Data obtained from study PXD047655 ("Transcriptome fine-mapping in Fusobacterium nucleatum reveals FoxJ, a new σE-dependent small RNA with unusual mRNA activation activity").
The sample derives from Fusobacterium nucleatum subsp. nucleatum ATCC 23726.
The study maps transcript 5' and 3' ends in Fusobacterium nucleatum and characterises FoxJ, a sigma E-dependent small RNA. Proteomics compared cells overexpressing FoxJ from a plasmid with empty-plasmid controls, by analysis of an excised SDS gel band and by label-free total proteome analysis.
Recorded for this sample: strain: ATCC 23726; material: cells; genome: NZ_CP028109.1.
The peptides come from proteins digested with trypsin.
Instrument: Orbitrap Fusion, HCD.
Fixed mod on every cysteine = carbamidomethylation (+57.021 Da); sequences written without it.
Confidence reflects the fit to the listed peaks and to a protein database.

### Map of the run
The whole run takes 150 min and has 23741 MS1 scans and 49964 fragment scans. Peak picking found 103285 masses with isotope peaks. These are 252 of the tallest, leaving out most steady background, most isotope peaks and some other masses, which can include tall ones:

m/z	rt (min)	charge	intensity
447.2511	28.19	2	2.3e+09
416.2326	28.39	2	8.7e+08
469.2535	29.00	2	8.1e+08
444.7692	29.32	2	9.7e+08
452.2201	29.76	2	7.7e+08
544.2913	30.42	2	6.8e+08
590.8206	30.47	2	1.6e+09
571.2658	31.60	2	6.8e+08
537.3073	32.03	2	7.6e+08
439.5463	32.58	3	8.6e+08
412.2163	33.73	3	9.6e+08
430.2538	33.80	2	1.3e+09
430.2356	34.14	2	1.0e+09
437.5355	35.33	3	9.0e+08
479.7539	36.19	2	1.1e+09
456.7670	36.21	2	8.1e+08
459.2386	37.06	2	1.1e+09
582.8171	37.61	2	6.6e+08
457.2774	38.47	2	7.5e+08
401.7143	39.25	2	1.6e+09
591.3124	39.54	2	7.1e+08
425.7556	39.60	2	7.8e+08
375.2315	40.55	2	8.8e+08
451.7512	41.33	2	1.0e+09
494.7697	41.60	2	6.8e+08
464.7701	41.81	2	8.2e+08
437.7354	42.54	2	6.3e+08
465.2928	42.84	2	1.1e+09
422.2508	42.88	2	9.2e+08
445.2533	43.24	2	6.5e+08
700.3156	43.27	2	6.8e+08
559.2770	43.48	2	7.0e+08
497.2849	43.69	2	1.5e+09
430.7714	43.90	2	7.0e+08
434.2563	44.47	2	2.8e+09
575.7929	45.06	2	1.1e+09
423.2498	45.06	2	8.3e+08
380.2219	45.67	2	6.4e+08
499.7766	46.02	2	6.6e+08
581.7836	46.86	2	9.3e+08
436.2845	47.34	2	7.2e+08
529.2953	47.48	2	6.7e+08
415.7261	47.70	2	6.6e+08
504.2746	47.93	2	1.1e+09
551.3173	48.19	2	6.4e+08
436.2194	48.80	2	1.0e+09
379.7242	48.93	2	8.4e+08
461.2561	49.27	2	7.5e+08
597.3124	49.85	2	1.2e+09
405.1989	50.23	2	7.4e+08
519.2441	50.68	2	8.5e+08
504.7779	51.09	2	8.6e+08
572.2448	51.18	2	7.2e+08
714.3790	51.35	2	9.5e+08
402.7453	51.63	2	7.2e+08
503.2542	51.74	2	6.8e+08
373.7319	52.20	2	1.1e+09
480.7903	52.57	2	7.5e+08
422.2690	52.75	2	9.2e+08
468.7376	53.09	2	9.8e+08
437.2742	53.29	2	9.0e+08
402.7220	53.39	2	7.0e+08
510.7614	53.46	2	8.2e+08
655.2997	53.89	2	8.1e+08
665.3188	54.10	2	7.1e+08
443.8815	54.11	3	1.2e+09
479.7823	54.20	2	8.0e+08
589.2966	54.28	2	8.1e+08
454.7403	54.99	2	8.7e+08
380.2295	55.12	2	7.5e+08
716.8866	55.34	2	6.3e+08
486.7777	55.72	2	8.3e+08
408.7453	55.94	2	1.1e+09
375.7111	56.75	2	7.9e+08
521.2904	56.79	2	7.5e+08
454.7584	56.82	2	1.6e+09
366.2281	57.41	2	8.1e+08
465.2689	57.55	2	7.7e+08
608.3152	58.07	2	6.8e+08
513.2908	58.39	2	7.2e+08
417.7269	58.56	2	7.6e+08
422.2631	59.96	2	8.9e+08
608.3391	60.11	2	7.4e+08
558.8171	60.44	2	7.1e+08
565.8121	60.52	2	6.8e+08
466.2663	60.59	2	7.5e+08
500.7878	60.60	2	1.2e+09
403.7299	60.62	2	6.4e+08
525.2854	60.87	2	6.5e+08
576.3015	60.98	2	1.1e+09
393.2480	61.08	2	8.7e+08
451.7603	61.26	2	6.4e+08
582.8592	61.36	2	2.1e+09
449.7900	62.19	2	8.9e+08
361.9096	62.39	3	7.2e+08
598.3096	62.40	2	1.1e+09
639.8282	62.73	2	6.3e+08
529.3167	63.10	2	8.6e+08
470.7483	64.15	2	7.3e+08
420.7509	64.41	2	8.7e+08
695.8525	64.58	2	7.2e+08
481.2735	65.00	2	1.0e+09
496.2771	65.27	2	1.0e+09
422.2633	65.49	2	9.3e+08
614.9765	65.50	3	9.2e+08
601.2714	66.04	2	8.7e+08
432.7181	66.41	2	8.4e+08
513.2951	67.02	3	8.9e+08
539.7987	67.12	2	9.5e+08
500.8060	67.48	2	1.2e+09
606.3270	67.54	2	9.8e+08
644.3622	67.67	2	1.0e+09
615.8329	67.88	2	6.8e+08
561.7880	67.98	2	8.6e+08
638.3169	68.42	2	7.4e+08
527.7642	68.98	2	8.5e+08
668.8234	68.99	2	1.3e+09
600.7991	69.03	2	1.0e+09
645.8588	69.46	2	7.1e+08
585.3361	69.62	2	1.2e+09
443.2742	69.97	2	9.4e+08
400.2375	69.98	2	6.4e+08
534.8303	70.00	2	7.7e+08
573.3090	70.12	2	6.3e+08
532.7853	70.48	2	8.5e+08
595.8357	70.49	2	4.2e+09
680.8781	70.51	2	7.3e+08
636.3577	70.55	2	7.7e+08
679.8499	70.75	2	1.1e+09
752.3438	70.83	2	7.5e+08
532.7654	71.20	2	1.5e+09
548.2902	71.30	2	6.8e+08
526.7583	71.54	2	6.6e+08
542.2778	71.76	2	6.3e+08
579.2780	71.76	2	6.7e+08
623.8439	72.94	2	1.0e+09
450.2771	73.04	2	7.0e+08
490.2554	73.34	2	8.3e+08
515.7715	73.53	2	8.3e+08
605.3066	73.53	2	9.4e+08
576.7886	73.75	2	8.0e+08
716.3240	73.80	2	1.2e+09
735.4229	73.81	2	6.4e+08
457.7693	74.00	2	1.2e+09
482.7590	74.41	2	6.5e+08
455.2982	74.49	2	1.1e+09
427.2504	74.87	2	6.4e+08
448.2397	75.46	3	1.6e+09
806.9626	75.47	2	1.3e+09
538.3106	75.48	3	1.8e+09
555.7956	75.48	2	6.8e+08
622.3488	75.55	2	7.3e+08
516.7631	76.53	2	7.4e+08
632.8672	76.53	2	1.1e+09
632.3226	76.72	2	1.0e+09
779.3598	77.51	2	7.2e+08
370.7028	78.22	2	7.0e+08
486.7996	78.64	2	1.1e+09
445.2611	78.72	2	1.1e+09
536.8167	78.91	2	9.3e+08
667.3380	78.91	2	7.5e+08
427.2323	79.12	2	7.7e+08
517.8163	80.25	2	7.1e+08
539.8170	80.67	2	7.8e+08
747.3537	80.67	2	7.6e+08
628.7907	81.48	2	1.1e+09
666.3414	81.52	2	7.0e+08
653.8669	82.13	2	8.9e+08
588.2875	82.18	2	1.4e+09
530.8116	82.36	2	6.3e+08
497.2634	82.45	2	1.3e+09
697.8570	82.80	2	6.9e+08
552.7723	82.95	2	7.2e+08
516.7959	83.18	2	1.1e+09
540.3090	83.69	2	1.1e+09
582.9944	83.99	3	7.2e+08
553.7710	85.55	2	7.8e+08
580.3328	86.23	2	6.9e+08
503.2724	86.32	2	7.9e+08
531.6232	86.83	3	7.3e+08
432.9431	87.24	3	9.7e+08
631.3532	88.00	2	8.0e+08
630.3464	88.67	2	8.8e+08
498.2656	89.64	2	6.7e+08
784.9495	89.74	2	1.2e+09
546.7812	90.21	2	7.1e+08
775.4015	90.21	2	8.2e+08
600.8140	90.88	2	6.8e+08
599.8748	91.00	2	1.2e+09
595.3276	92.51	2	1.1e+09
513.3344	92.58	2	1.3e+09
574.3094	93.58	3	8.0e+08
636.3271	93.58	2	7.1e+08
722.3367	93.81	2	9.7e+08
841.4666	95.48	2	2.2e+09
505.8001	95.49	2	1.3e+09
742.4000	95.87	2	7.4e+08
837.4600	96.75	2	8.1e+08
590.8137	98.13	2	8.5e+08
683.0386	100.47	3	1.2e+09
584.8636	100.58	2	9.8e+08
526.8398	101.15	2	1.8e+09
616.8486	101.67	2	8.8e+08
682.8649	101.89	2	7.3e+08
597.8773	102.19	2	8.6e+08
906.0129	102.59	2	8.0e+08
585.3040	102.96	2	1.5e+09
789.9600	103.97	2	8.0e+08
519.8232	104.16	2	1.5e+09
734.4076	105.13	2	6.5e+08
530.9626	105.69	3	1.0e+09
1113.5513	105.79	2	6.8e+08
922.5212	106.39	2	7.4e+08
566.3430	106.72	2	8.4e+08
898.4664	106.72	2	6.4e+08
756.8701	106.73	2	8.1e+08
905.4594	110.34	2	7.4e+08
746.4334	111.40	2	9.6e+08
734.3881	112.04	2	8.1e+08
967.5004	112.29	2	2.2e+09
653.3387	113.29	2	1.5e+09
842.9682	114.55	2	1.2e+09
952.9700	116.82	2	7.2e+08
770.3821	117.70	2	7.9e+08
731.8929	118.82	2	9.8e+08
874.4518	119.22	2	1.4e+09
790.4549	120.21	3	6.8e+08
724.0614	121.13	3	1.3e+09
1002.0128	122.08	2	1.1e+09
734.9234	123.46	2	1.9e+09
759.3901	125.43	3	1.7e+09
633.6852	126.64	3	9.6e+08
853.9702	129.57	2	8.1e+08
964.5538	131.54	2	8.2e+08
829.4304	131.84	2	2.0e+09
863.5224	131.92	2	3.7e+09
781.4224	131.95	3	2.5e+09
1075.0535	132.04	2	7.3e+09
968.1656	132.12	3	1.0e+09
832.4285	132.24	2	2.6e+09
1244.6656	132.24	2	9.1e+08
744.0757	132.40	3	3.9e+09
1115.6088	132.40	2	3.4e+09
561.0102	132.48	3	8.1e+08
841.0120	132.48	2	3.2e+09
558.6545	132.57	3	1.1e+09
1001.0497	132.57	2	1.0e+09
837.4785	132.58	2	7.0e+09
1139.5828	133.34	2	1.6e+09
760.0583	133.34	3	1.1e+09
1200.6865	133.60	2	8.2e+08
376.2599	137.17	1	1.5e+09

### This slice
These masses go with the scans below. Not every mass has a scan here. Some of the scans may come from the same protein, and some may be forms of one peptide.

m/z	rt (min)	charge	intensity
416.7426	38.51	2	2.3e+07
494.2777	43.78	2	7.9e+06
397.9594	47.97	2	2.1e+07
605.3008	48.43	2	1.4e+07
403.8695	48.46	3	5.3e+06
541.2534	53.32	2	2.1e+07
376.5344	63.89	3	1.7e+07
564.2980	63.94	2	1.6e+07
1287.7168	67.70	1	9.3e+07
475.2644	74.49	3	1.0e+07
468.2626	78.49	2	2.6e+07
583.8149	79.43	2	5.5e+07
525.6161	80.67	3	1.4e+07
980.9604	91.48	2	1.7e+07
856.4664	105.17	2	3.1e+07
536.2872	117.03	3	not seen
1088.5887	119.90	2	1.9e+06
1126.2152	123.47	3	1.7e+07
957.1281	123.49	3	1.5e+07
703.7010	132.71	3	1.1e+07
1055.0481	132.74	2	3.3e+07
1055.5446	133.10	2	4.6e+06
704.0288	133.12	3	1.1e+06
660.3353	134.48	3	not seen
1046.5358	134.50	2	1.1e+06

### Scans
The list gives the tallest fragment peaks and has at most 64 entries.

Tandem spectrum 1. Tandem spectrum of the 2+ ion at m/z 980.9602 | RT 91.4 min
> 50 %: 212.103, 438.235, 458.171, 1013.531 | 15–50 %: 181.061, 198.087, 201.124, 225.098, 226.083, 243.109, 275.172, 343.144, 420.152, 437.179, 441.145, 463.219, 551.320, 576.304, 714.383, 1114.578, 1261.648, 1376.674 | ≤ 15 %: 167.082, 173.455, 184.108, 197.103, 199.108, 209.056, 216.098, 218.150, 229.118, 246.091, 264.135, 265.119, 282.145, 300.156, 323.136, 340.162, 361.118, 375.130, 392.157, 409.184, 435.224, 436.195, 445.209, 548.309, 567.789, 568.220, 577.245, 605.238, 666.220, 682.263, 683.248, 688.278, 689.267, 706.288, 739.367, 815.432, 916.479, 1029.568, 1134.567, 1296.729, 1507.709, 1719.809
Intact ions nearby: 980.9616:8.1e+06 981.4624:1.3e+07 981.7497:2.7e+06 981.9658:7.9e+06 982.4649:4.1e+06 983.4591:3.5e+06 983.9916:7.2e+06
Peptide candidates:
#1 QNPNMDFTPTTYIYGAK | 99%
From: Alpha-1,4 glucan phosphorylase (glgP, D5RDL7)
Ion assignments: y9 1013.531, NP internal 212.103, y4 438.235, PNMD internal 458.171, y5 551.320, b2-18 225.098, y3 275.172, b2 243.109, y10 1114.578, b4-17 437.179, b2-17 226.083, y11 1261.648, PTTY internal 463.219, PNM internal 343.144, y12 1376.674, y2-17 201.124, y6 714.383, PTTYI internal 576.304, y7 815.432, TPT-18 internal 282.145, NP-28 internal 184.108, b3-17 323.136, TPT internal 300.156, TP internal 199.108, b5-17 568.220, y13 1507.709, PNMDFT internal 706.288, b6-18 682.263, NMD internal 361.118, NM internal 246.091, b6-17 683.248, y8 916.479, y2 218.150, PTTYIY internal 739.367, b4-18 436.195, PNMDF internal 605.238, TY internal 265.119, b3 340.162

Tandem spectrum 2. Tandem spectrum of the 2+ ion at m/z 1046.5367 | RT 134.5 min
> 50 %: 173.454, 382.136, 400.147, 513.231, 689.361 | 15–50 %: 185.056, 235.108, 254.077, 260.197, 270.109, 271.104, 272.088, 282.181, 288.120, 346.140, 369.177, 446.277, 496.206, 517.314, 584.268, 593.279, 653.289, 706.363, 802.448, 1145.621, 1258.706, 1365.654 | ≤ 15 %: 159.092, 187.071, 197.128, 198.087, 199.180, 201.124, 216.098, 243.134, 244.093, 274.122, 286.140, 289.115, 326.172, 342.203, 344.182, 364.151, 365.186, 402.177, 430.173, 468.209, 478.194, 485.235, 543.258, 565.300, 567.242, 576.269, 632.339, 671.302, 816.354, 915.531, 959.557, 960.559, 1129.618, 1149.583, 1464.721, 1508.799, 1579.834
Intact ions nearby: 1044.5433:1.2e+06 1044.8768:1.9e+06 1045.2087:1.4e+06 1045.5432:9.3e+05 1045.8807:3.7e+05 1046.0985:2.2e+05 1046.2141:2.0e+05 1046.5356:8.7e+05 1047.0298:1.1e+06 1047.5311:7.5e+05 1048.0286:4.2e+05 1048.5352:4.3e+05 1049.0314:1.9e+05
Peptide candidates:
#1 SN(-nh3)SQLASYITELIGDAWIK | 60%
#2 SNSQ(-nh3)LASYITELIGDAWIK | 10%
From: Alpha-1,4 glucan phosphorylase (glgP, D5RDL7), if the peptide is right
Ion assignments for the leading candidate: b4-18 382.136, b5 513.231, b4 400.147, y6 689.361, b6 584.268, b3-18 254.077, y4 517.314, b7-18 653.289, b3 272.088, y10 1145.621, y2 260.197, y7 802.448, y3 446.277, b2 185.056, y11 1258.706, b5-17 496.206, y8 915.531, ITE-18 internal 326.172, b6-17 567.242, y13 1508.799, b8-18 816.354, GDAW internal 430.173, a3 244.093, imm W 159.092, b7 671.302, DA internal 187.071, EL internal 243.134, a5 485.235, y5 632.339, ITE internal 344.182, y14 1579.834, SQ-18 internal 198.087, IGD internal 286.140, SQ internal 216.098

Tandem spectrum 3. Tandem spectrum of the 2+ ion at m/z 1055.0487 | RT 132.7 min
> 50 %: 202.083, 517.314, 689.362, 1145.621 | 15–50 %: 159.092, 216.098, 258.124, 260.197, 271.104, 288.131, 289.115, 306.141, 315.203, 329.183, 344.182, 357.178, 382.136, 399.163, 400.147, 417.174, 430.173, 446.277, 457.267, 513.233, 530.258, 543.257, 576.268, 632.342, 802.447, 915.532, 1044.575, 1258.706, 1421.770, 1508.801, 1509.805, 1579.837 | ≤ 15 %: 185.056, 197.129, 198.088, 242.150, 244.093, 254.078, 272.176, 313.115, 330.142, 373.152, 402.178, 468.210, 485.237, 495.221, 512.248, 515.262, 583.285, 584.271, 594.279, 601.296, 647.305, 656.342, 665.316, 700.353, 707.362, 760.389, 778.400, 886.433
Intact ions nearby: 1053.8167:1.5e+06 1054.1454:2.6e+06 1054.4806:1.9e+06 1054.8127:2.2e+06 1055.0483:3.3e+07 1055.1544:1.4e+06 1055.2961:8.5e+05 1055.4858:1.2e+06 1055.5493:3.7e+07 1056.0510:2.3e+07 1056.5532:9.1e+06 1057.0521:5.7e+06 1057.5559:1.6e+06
Peptide candidates:
#1 SNSQLASYITELIGDAWIK | 99%
From: Alpha-1,4 glucan phosphorylase (glgP, D5RDL7)
Ion assignments: y6 689.362, b2 202.083, y4 517.314, y10 1145.621, y7 802.447, SQ internal 216.098, y3 446.277, b4-18 399.163, b3 289.115, y11 1258.706, y8 915.532, y13 isotope 1509.805, y13 1508.801, b3-18 271.104, y2 260.197, y14 1579.837, b4 417.174, b5 530.258, GDAW internal 430.173, ITE internal 344.182, imm W 159.092, SQL internal 329.183, b4-17 400.147, y5 632.342, AW internal 258.124, y12 1421.770, y9 1044.575, IGDA internal 357.178, b5-17 513.233, ITEL internal 457.267, b2-17 185.056, b5-18 512.248, NSQ internal 330.142, b6-17 584.271, b6-18 583.285, b6 601.296, QL internal 242.150, GDA internal 244.093, DAW internal 373.152, SQ-18 internal 198.088

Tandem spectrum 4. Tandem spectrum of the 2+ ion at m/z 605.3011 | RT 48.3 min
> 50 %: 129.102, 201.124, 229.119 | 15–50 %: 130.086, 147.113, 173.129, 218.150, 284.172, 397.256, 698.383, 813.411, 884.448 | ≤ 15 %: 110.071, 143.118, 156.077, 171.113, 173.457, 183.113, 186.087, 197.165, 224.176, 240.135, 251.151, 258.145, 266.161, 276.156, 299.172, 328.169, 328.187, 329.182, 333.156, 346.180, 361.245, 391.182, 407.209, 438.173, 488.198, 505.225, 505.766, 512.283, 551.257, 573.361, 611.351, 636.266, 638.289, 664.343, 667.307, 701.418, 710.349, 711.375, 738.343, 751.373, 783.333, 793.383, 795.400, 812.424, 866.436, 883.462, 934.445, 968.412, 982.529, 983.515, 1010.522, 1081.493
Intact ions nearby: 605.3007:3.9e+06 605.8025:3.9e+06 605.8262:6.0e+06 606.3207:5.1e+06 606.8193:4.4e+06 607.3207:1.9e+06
Peptide candidates:
#1 KLGQFMNDEK | 90%
From: Alpha-1,4 glucan phosphorylase (glgP, D5RDL7)
Ion assignments: y1-18 129.102, y1 147.113, y1-17 130.086, y2-18 258.145, y8 968.412, y2 276.156, y4 505.225, y5 636.266, b8 934.445, y6 783.333, y9 1081.493, y3 391.182, b2-18 224.176, y4-17 488.198

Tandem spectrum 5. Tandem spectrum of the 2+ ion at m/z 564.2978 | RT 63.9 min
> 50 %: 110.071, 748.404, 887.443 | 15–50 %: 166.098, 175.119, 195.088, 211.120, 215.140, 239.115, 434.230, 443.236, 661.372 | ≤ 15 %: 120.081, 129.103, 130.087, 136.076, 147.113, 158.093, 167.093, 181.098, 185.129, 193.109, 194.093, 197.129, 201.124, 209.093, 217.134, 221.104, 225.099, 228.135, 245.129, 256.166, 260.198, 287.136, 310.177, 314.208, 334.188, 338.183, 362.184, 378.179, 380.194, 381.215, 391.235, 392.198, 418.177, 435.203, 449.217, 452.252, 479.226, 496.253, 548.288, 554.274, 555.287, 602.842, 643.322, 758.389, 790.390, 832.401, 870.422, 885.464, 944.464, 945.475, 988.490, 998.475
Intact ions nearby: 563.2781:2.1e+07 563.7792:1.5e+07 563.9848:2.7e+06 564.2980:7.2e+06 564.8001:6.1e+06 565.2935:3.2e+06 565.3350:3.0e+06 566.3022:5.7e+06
Peptide candidates:
#1 EIHSLLMER | 99%
From: Alpha-1,4 glucan phosphorylase (glgP, D5RDL7)
Ion assignments: imm H 110.071, y6 748.404, y1 175.119, y7^2+ 443.236, y5 661.372, y7-18^2+ 434.230, a2 215.140, y7 885.464, y4 548.288, b3-18 362.184, HS internal 225.099, b3 380.194, y3 435.203, b4-18 449.217, y1-17 158.093, y3-17 418.177, SL internal 201.124, SLL internal 314.208, IHS internal 338.183, y2-17 287.136

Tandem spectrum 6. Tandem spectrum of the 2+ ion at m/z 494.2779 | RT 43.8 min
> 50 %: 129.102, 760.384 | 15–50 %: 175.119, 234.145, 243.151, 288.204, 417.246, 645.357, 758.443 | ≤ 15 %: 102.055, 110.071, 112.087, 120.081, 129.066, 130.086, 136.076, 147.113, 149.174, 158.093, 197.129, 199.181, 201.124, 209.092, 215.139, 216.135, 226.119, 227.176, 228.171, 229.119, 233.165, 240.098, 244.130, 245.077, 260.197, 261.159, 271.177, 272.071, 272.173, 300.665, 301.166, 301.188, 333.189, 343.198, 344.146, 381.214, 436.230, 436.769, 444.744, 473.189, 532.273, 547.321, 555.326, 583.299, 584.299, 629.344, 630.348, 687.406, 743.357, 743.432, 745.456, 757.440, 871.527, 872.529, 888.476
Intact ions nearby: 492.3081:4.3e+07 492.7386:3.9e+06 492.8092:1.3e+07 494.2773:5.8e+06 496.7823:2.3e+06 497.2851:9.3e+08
Peptide candidates:
#1 VKDIDELR | 99%
From: Alpha-1,4 glucan phosphorylase (glgP, D5RDL7)
Ion assignments: y6 760.384, y5 645.357, y1 175.119, y2 288.204, y3 417.246, y4 532.273, y7 888.476, y7^2+ 444.744, y2-17 271.177, y7-17^2+ 436.230, DID internal 344.146, y1-17 158.093, DIDE internal 473.189, b3 343.198, b2 228.171, imm E 102.055, imm R-17 112.087, y6-17 743.357

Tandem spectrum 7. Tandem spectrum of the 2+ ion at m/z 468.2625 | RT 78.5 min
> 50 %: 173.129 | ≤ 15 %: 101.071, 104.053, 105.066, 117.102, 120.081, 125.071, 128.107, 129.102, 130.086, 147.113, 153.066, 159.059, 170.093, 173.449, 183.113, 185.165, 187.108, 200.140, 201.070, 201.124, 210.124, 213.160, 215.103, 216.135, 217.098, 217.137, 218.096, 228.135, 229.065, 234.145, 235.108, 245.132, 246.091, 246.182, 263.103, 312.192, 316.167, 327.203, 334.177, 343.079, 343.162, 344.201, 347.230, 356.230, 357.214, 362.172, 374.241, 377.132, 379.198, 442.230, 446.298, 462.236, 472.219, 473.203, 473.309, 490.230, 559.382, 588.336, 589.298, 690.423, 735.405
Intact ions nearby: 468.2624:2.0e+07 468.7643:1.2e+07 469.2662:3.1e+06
Peptide candidates:
#1 SIFDVQVK | 95%
From: Alpha-1,4 glucan phosphorylase (glgP, D5RDL7)
Ion assignments: a2 173.129, imm F 120.081, VQ internal 228.135, y6 735.405, FD internal 263.103, y4 473.309, FDVQ internal 490.230, FDV internal 362.172, y2 246.182, b2 201.124, y3-17 357.214, y5 588.336, y1 147.113, DVQ internal 343.162, y1-18 129.102, y3-18 356.230, y3 374.241, FD-28 internal 235.108, DV internal 215.103, y1-17 130.086, imm Q 101.071, VQ-28 internal 200.140, DV-28 internal 187.108, VQV internal 327.203, DVQV internal 442.230, b2-18 183.113

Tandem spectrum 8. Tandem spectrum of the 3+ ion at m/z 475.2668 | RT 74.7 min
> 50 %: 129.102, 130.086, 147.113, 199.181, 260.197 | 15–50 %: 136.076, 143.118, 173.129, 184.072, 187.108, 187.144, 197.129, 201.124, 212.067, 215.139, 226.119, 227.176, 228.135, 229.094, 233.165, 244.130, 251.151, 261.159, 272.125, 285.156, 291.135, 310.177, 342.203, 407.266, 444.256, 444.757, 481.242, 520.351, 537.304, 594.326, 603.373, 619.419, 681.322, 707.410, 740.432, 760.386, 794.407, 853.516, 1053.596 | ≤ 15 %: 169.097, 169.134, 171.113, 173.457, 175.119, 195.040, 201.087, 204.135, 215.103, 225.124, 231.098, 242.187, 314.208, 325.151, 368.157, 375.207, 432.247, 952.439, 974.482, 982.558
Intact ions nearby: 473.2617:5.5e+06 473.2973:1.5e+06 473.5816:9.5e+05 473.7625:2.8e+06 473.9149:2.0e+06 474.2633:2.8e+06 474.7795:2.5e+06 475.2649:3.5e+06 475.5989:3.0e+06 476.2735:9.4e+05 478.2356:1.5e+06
Peptide candidates:
#1 VN(deam)GVAELHTEILK | 90%
From: Alpha-1,4 glucan phosphorylase (glgP, D5RDL7)
Ion assignments: y1 147.113, y1-18 129.102, y2 260.197, y1-17 130.086, y3^2+ 187.144, y6 740.432, b3 272.125, y5 603.373, y9 1053.596, ELHT internal 481.242, a3 244.130, GVA internal 228.135, a2 187.108, y7 853.516, b2 215.103, HTE internal 368.157, y8 982.558, y2-18 242.187

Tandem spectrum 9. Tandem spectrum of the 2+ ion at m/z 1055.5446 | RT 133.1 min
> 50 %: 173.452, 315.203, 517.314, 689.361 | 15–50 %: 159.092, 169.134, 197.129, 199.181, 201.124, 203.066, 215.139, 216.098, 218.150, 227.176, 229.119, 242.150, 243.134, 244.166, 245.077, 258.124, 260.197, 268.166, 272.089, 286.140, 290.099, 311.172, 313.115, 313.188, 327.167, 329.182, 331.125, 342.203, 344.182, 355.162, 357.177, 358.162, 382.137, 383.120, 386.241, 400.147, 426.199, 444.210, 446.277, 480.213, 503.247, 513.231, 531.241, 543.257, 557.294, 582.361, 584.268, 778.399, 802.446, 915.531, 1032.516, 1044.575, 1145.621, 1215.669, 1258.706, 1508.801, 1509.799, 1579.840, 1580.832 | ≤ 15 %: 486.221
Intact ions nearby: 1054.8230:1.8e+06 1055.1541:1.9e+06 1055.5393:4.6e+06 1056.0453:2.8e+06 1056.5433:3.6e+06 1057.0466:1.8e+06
Compared with scan 3, the neutral mass is about 0.99 Da heavier. The peaks in common include scan 3's y6, y7, y8, y9, y10, y11, y13 and y14. Moved by the same mass: that scan's b3 to 290.099, b5 to 531.241.
Peptide candidates:
#1 SN(deam)SQLASYITELIGDAWIK | 98%
From: Alpha-1,4 glucan phosphorylase (glgP, D5RDL7)
Ion assignments: y6 689.361, y4 517.314, b4-18 400.147, y10 1145.621, y7 802.446, N(deam)SQL internal 444.210, y3 446.277, N(deam)SQ-18 internal 313.115, SQL internal 329.182, y11 1258.706, imm W 159.092, y2 260.197, b5-18 513.231, a5 503.247, IGDA internal 357.177, y14 isotope 1580.832, y13 isotope 1509.799, y14 1579.840, y8 915.531, b2 203.066, y13 1508.801, IGD internal 286.140, N(deam)SQ internal 331.125, b3 290.099, ITE internal 344.182, b3-18 272.089, QLA internal 313.188, y9 1044.575, b6-18 584.268, b5 531.241, SQL-18 internal 311.172

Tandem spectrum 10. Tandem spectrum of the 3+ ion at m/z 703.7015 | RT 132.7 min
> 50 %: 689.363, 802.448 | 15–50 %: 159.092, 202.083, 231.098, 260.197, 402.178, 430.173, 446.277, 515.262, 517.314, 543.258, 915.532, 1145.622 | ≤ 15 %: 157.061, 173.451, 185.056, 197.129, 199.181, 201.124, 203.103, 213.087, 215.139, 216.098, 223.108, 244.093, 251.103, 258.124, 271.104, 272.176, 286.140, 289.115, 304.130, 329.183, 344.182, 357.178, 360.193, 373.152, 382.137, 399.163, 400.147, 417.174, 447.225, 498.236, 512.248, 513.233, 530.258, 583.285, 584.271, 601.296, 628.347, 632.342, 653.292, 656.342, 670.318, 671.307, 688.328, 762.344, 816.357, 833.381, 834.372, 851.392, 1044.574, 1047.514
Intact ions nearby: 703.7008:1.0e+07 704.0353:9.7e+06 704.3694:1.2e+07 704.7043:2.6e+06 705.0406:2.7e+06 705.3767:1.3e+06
The same neutral mass as scan 3, in a different charge state and at about the same time. Recurring here: scan 3's y3, y4, y5, y6, y7, y8, y9 and y10.
Peptide candidates:
#1 SNSQLASYITELIGDAWIK | 99%
From: Alpha-1,4 glucan phosphorylase (glgP, D5RDL7)
Ion assignments: y6 689.363, y7 802.448, imm W 159.092, GDAW internal 430.173, y4 517.314, y8 915.532, b2 202.083, y2 260.197, TE internal 231.098, y10 1145.622, y3 446.277, AW internal 258.124, b8-18 833.381, y5 632.342, b5 530.258, ITE internal 344.182, y9 1044.574, SQ internal 216.098, IGDA internal 357.178, b8 851.392, b8-17 834.372, b3 289.115, SQL internal 329.183, IT-18 internal 197.129, TE-28 internal 203.103, b6 601.296, b6-17 584.271, b7-18 670.318, b4-17 400.147, IT internal 215.139, b4-18 399.163, GDA internal 244.093, DAW internal 373.152, b4 417.174, b7 688.328, IGD internal 286.140, b6-18 583.285, b2-17 185.056, SY-28 internal 223.108, SY internal 251.103, b7-17 671.307, TE-18 internal 213.087, b5-17 513.233, b5-18 512.248, b3-18 271.104, b10-18 1047.514

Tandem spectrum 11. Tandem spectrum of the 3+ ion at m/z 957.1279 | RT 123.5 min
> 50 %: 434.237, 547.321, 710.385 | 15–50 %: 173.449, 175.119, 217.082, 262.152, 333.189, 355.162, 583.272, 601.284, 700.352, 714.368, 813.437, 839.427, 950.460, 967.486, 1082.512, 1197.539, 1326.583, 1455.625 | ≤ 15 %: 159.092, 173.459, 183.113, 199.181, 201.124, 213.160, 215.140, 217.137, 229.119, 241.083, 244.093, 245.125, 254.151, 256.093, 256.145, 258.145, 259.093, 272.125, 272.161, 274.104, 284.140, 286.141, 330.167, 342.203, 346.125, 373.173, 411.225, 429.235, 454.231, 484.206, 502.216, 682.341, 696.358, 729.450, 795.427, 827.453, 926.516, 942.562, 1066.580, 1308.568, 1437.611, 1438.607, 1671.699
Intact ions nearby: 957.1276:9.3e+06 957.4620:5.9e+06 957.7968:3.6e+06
Peptide candidates: unidentified
A peptide near this m/z would explain some peaks: VGDTVEVLITGLSEEEDDQEYITASR [z=3] - y1 175.119, y2 262.152, b3 272.125, y3 333.189, b4 373.173, y4 434.237, y5 547.321, b6 601.284, b7 700.352, y6 710.385, b8 813.437, y7 839.427, b9 926.516, y8 967.486, y9 1082.512, y10 1197.539, y11 1326.583, y12 1455.625, y14 1671.699

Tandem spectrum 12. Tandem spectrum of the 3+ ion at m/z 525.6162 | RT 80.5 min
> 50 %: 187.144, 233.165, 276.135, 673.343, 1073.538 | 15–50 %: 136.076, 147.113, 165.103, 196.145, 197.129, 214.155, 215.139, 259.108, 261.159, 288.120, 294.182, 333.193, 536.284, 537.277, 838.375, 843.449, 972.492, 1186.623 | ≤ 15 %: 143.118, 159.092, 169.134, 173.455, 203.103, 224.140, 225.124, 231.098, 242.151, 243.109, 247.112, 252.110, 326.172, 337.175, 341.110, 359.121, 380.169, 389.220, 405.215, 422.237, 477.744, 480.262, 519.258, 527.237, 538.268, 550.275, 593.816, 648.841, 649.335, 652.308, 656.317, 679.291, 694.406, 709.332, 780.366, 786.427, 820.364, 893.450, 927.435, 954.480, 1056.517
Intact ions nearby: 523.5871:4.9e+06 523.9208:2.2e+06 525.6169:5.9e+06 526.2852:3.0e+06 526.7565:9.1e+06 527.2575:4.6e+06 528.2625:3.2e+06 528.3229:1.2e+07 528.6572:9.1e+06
Peptide candidates:
#1 IFQITEGIHNQFK | 99%
From: Alpha-1,4 glucan phosphorylase (glgP, D5RDL7)
Ion assignments: IT-28 internal 187.144, a2 233.165, y5 673.343, y9 1073.538, FQ internal 276.135, y7 843.449, QI-28 internal 214.155, y4 536.284, IT-18 internal 197.129, y1 147.113, y8 972.492, y9^2+ 537.277, IT internal 215.139, y2 294.182, b2 261.159, y10 1186.623, TEG internal 288.120, y11-17^2+ 649.335, y8-18^2+ 477.744, HN internal 252.110, TE internal 231.098, y5-17 656.317, TE-28 internal 203.103, y11-18^2+ 648.841, HNQ internal 380.169, y5^2+ 337.175, y8-18 954.480, QI internal 242.151, b3 389.220, y9-17 1056.517, y4-17 519.258, y3-17 405.215, y6 786.427, y10^2+ 593.816, y3 422.237, NQ internal 243.109, HNQF internal 527.237

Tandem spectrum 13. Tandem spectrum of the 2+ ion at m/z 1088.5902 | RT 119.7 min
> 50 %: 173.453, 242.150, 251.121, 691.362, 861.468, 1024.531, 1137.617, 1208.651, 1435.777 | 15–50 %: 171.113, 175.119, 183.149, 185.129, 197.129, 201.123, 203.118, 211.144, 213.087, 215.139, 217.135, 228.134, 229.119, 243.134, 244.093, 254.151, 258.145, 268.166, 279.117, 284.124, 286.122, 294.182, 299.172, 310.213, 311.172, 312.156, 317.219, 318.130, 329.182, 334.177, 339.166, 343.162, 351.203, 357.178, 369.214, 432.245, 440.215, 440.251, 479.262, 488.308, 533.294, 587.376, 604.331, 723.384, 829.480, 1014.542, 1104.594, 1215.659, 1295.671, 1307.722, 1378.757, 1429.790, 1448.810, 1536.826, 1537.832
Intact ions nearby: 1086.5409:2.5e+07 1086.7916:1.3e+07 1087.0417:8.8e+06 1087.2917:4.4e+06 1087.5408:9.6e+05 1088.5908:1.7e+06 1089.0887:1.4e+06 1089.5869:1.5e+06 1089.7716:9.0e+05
Peptide candidates:
#1 FMLNGAITLGTLDGANVEIVK | 90%
From: Alpha-1,4 glucan phosphorylase (glgP, D5RDL7)
Ion assignments: a2 251.121, y12 1215.659, b2 279.117, y14 1429.790, y8 829.480, y4 488.308, y5 587.376

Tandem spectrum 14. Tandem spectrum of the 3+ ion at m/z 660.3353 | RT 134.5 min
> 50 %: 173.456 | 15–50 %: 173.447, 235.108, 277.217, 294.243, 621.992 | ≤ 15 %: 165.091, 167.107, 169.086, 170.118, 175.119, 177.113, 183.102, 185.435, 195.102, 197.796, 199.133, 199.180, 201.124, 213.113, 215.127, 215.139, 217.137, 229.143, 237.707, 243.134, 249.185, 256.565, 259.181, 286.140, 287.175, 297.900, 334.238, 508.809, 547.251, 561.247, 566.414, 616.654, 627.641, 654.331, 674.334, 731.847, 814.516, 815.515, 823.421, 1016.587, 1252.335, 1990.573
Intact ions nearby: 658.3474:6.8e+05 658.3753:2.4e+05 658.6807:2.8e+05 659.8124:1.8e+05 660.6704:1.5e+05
Peptide candidates: no reliable match

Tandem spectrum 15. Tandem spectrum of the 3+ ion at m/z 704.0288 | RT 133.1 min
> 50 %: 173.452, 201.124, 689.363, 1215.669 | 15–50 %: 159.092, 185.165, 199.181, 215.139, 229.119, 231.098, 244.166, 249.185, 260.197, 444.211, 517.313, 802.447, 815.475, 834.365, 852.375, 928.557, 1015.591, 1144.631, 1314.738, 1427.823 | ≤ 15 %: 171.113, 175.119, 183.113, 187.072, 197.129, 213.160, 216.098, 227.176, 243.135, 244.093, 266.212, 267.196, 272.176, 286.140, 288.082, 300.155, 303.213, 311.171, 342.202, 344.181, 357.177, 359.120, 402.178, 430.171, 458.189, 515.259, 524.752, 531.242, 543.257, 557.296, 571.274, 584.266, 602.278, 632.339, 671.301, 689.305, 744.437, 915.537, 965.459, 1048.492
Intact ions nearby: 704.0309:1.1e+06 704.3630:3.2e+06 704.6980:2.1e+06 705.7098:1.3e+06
Same neutral mass as scan 9, at another charge and at about the same time. Shared peaks include scan 9's b5, y2, y4, y6, y7 and y8.
Peptide candidates:
#1 SN(deam)SQLASYITELIGDAWIK | 90%
From: Alpha-1,4 glucan phosphorylase (glgP, D5RDL7)
Ion assignments: y6 689.363, y7 802.447, imm W 159.092, y2 260.197, y4 517.313, b8 852.375, b8-18 834.365, N(deam)SQL internal 444.211, GDAW internal 430.171, b7-18 671.301, y8 915.537, IGD internal 286.140, b9 965.459, b5 531.242, b6-18 584.266, b10-18 1048.492, IGDA internal 357.177, b6 602.278, ITE internal 344.181, b7 689.305, GDA internal 244.093, y5 632.339

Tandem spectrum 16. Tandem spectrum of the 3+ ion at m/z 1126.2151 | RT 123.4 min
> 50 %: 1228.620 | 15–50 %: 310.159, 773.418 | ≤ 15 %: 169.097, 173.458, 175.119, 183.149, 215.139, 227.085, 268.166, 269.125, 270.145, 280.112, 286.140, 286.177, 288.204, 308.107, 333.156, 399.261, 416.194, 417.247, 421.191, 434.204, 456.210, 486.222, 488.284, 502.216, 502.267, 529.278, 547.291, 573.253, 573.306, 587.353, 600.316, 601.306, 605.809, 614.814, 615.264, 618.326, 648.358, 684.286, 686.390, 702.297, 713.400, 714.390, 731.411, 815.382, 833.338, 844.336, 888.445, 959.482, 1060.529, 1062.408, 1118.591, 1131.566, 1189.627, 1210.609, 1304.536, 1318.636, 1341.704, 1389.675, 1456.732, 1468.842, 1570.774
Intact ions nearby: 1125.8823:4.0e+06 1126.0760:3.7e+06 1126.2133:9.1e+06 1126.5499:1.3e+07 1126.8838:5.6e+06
Peptide candidates: no reliable match

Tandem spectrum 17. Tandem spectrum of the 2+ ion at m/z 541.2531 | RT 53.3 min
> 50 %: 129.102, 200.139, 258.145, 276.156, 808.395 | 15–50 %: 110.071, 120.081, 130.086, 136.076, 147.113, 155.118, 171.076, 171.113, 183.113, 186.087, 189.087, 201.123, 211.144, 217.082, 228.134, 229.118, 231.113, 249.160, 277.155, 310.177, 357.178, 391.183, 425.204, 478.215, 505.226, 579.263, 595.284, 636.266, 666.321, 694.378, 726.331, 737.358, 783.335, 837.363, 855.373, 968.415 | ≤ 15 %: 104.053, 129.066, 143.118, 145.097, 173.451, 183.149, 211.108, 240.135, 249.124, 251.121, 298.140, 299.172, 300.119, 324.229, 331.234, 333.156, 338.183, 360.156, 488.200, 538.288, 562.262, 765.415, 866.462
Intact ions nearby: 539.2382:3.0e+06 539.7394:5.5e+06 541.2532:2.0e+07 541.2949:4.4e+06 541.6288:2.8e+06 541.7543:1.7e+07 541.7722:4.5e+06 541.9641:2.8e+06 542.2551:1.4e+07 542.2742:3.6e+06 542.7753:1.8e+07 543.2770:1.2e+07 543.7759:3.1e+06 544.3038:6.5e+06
Against scan 4, this peptide measures about 128.10 Da lighter. The peaks in common include scan 4's y1, y2, y3, y4, y5, y6 and y8.
Peptide candidates:
#1 LGQFMNDEK | 99%
From: Alpha-1,4 glucan phosphorylase (glgP, D5RDL7)
Ion assignments: y1-18 129.102, y2 276.156, y2-18 258.145, y1 147.113, y6 783.335, y5 636.266, y4 505.226, y3 391.183, y8 968.415, y1-17 130.086, imm F 120.081, b2 171.113, b3 299.172, imm M 104.053, a2 143.118, GQF internal 333.156, y4-17 488.200
Probable second peptide in the scan: TDTAGVIDYK [z=2] - b2 217.082, y2 310.177, y3 425.204, y4 538.288, y6 694.378, y7 765.415, y8 866.462

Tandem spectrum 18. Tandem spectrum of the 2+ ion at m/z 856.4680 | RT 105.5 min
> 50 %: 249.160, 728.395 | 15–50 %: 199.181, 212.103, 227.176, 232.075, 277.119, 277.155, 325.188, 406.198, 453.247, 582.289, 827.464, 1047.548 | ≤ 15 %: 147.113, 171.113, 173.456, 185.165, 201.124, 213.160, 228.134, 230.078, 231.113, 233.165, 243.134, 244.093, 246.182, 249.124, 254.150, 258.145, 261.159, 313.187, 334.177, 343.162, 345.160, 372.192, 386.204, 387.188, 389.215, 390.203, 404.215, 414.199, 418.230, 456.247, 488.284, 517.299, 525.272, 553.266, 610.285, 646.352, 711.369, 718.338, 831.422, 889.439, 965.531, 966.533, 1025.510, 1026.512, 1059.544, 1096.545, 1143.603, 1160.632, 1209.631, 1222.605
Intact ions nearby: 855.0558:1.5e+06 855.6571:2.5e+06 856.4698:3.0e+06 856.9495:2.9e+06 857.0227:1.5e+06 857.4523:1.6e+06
Peptide candidates:
#1 LINDIAQIINADGDVK | 90%
From: Alpha-1,4 glucan phosphorylase (glgP, D5RDL7)
Ion assignments: a2 199.181, b2 227.176, y1 147.113, b4 456.247, y2 246.182, y8 831.422, y7 718.338, y11 1143.603, y4 418.230

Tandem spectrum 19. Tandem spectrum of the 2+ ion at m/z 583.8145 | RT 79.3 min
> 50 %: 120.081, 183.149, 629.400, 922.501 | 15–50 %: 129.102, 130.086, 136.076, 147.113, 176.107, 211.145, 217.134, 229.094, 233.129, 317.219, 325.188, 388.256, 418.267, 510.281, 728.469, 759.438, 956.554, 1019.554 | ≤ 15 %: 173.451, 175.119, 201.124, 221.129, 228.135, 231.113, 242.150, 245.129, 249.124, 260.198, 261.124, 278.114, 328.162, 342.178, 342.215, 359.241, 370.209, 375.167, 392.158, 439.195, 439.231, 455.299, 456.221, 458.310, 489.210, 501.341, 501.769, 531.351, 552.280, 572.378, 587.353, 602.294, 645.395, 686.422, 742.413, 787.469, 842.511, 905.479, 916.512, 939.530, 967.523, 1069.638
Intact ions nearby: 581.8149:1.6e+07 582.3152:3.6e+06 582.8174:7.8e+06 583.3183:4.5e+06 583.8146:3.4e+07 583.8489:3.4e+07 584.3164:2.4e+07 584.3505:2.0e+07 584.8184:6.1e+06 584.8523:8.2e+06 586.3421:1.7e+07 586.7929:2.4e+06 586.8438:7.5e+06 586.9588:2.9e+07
Peptide candidates:
#1 FPYNNITGLK | 99%
From: Alpha-1,4 glucan phosphorylase (glgP, D5RDL7)
Ion assignments: imm F 120.081, y8 922.501, y7 759.438, PY-28 internal 233.129, y1 147.113, y3 317.219, y4 418.267, y9^2+ 510.281, y1-18 129.102, a2 217.134, imm Y 136.076, y1-17 130.086, NN internal 229.094, y9 1019.554, PY internal 261.124, b2 245.129, y6 645.395, NNI internal 342.178, y2 260.198, PYNN internal 489.210, y5 531.351, NI internal 228.135, PYN internal 375.167, YN internal 278.114, YNN internal 392.158, PYNNI internal 602.294, y8-17 905.479, y7-17 742.413, y9-17^2+ 501.769

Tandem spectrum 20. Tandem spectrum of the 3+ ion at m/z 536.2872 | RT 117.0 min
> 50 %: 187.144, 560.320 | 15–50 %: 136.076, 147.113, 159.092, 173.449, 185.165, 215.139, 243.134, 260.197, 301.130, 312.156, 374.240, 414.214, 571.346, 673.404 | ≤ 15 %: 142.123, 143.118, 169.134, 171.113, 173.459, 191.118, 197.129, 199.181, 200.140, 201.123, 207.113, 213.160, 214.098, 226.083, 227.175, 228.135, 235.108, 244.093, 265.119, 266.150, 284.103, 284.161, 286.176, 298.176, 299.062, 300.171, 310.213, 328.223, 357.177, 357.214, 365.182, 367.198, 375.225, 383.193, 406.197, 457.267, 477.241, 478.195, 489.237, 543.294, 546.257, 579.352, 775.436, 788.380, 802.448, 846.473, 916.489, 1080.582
Peptide candidates:
#1 TILEYANEIWNIK | 99%
From: Alpha-1,4 glucan phosphorylase (glgP, D5RDL7)
Ion assignments: a2 187.144, y4 560.320, b2 215.139, y2 260.197, WN internal 301.130, imm Y 136.076, LE internal 243.134, y3 374.240, y5 673.404, imm W 159.092, y1 147.113, IWN internal 414.214, NI-28 internal 200.140, b2-18 197.129, y3-17 357.214, b3 328.223, NE internal 244.093, YA-28 internal 207.113, LEY internal 406.197, b4 457.267, IW internal 300.171, IL-28 internal 199.181, YA internal 235.108, y7 916.489, y6 802.448, EYAN internal 478.195, y4-17 543.294, NI internal 228.135, NEI internal 357.177, b7-17 788.380, NE-18 internal 226.083, IL internal 227.175, b3-18 310.213

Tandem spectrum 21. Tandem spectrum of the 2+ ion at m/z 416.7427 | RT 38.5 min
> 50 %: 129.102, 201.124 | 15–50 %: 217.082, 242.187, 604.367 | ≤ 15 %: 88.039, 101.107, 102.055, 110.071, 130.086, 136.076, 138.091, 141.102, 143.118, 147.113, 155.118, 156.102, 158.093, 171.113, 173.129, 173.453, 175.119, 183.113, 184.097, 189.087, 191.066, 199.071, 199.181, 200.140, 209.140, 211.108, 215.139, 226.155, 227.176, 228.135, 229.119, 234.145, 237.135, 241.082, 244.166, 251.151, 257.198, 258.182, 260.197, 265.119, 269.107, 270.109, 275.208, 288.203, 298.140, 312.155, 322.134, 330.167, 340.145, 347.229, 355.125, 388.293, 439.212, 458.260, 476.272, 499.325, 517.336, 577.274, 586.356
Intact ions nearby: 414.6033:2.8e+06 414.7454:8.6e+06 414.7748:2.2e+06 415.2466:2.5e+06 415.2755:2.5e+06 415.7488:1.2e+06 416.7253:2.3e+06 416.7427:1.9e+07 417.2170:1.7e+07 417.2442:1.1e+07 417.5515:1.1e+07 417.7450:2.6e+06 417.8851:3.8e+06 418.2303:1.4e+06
Peptide candidates:
#1 DLSELKK | 90%
From: Alpha-1,4 glucan phosphorylase (glgP, D5RDL7)
Ion assignments: a2 201.124, y1-18 129.102, y5 604.367, SE internal 217.082, LK internal 242.187, y2 275.208, y1 147.113, y3 388.293, y1-17 130.086, b2 229.119, LSE internal 330.167, SE-28 internal 189.087, y2-18 257.198, a1 88.039, y4 517.336, y4-18 499.325, b3-18 298.140, SE-18 internal 199.071, y2-17 258.182, y5-18 586.356, imm E 102.055, LSE-18 internal 312.155, b2-18 211.108, imm K 101.107, SELK internal 458.260

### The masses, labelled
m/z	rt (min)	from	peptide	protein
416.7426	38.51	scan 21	DLSELKK	glgP
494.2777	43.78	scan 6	VKDIDELR	glgP
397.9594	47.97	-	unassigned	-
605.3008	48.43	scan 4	KLGQFMNDEK	glgP
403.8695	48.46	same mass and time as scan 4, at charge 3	KLGQFMNDEK	glgP
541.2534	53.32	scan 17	LGQFMNDEK	glgP
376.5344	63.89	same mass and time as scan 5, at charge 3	EIHSLLMER	glgP
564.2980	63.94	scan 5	EIHSLLMER	glgP
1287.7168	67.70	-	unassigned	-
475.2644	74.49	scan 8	VN(deam)GVAELHTEILK	glgP
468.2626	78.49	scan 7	SIFDVQVK	glgP
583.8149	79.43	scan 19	FPYNNITGLK	glgP
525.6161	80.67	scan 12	IFQITEGIHNQFK	glgP
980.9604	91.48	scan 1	QNPNMDFTPTTYIYGAK	glgP
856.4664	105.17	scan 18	LINDIAQIINADGDVK	glgP
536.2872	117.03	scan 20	TILEYANEIWNIK	glgP
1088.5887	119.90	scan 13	FMLNGAITLGTLDGANVEIVK	glgP
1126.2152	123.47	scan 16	unassigned	-
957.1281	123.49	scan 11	unassigned	-
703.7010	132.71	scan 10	SNSQLASYITELIGDAWIK	glgP
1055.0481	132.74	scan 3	SNSQLASYITELIGDAWIK	glgP
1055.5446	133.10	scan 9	SN(deam)SQLASYITELIGDAWIK	glgP
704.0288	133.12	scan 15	SN(deam)SQLASYITELIGDAWIK	glgP
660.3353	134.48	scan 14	unassigned	-
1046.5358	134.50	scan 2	SN(-nh3)SQLASYITELIGDAWIK (uncertain)	glgP, if the peptide is right

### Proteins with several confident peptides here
- Scans 1, 3, 4, 5, 6, 7, 8, 9, 10, 12, 13, 15, 17, 18, 19, 20 and 21: 14 peptides of Alpha-1,4 glucan phosphorylase (glgP, D5RDL7). These scans cover residues 382-394, 432-444, 475-509, 541-548, 572-588, 602-617, 661-681, 695-702, 710-719, 740-748 and 797-809 of its 814 residues. Scan 2 may belong here too.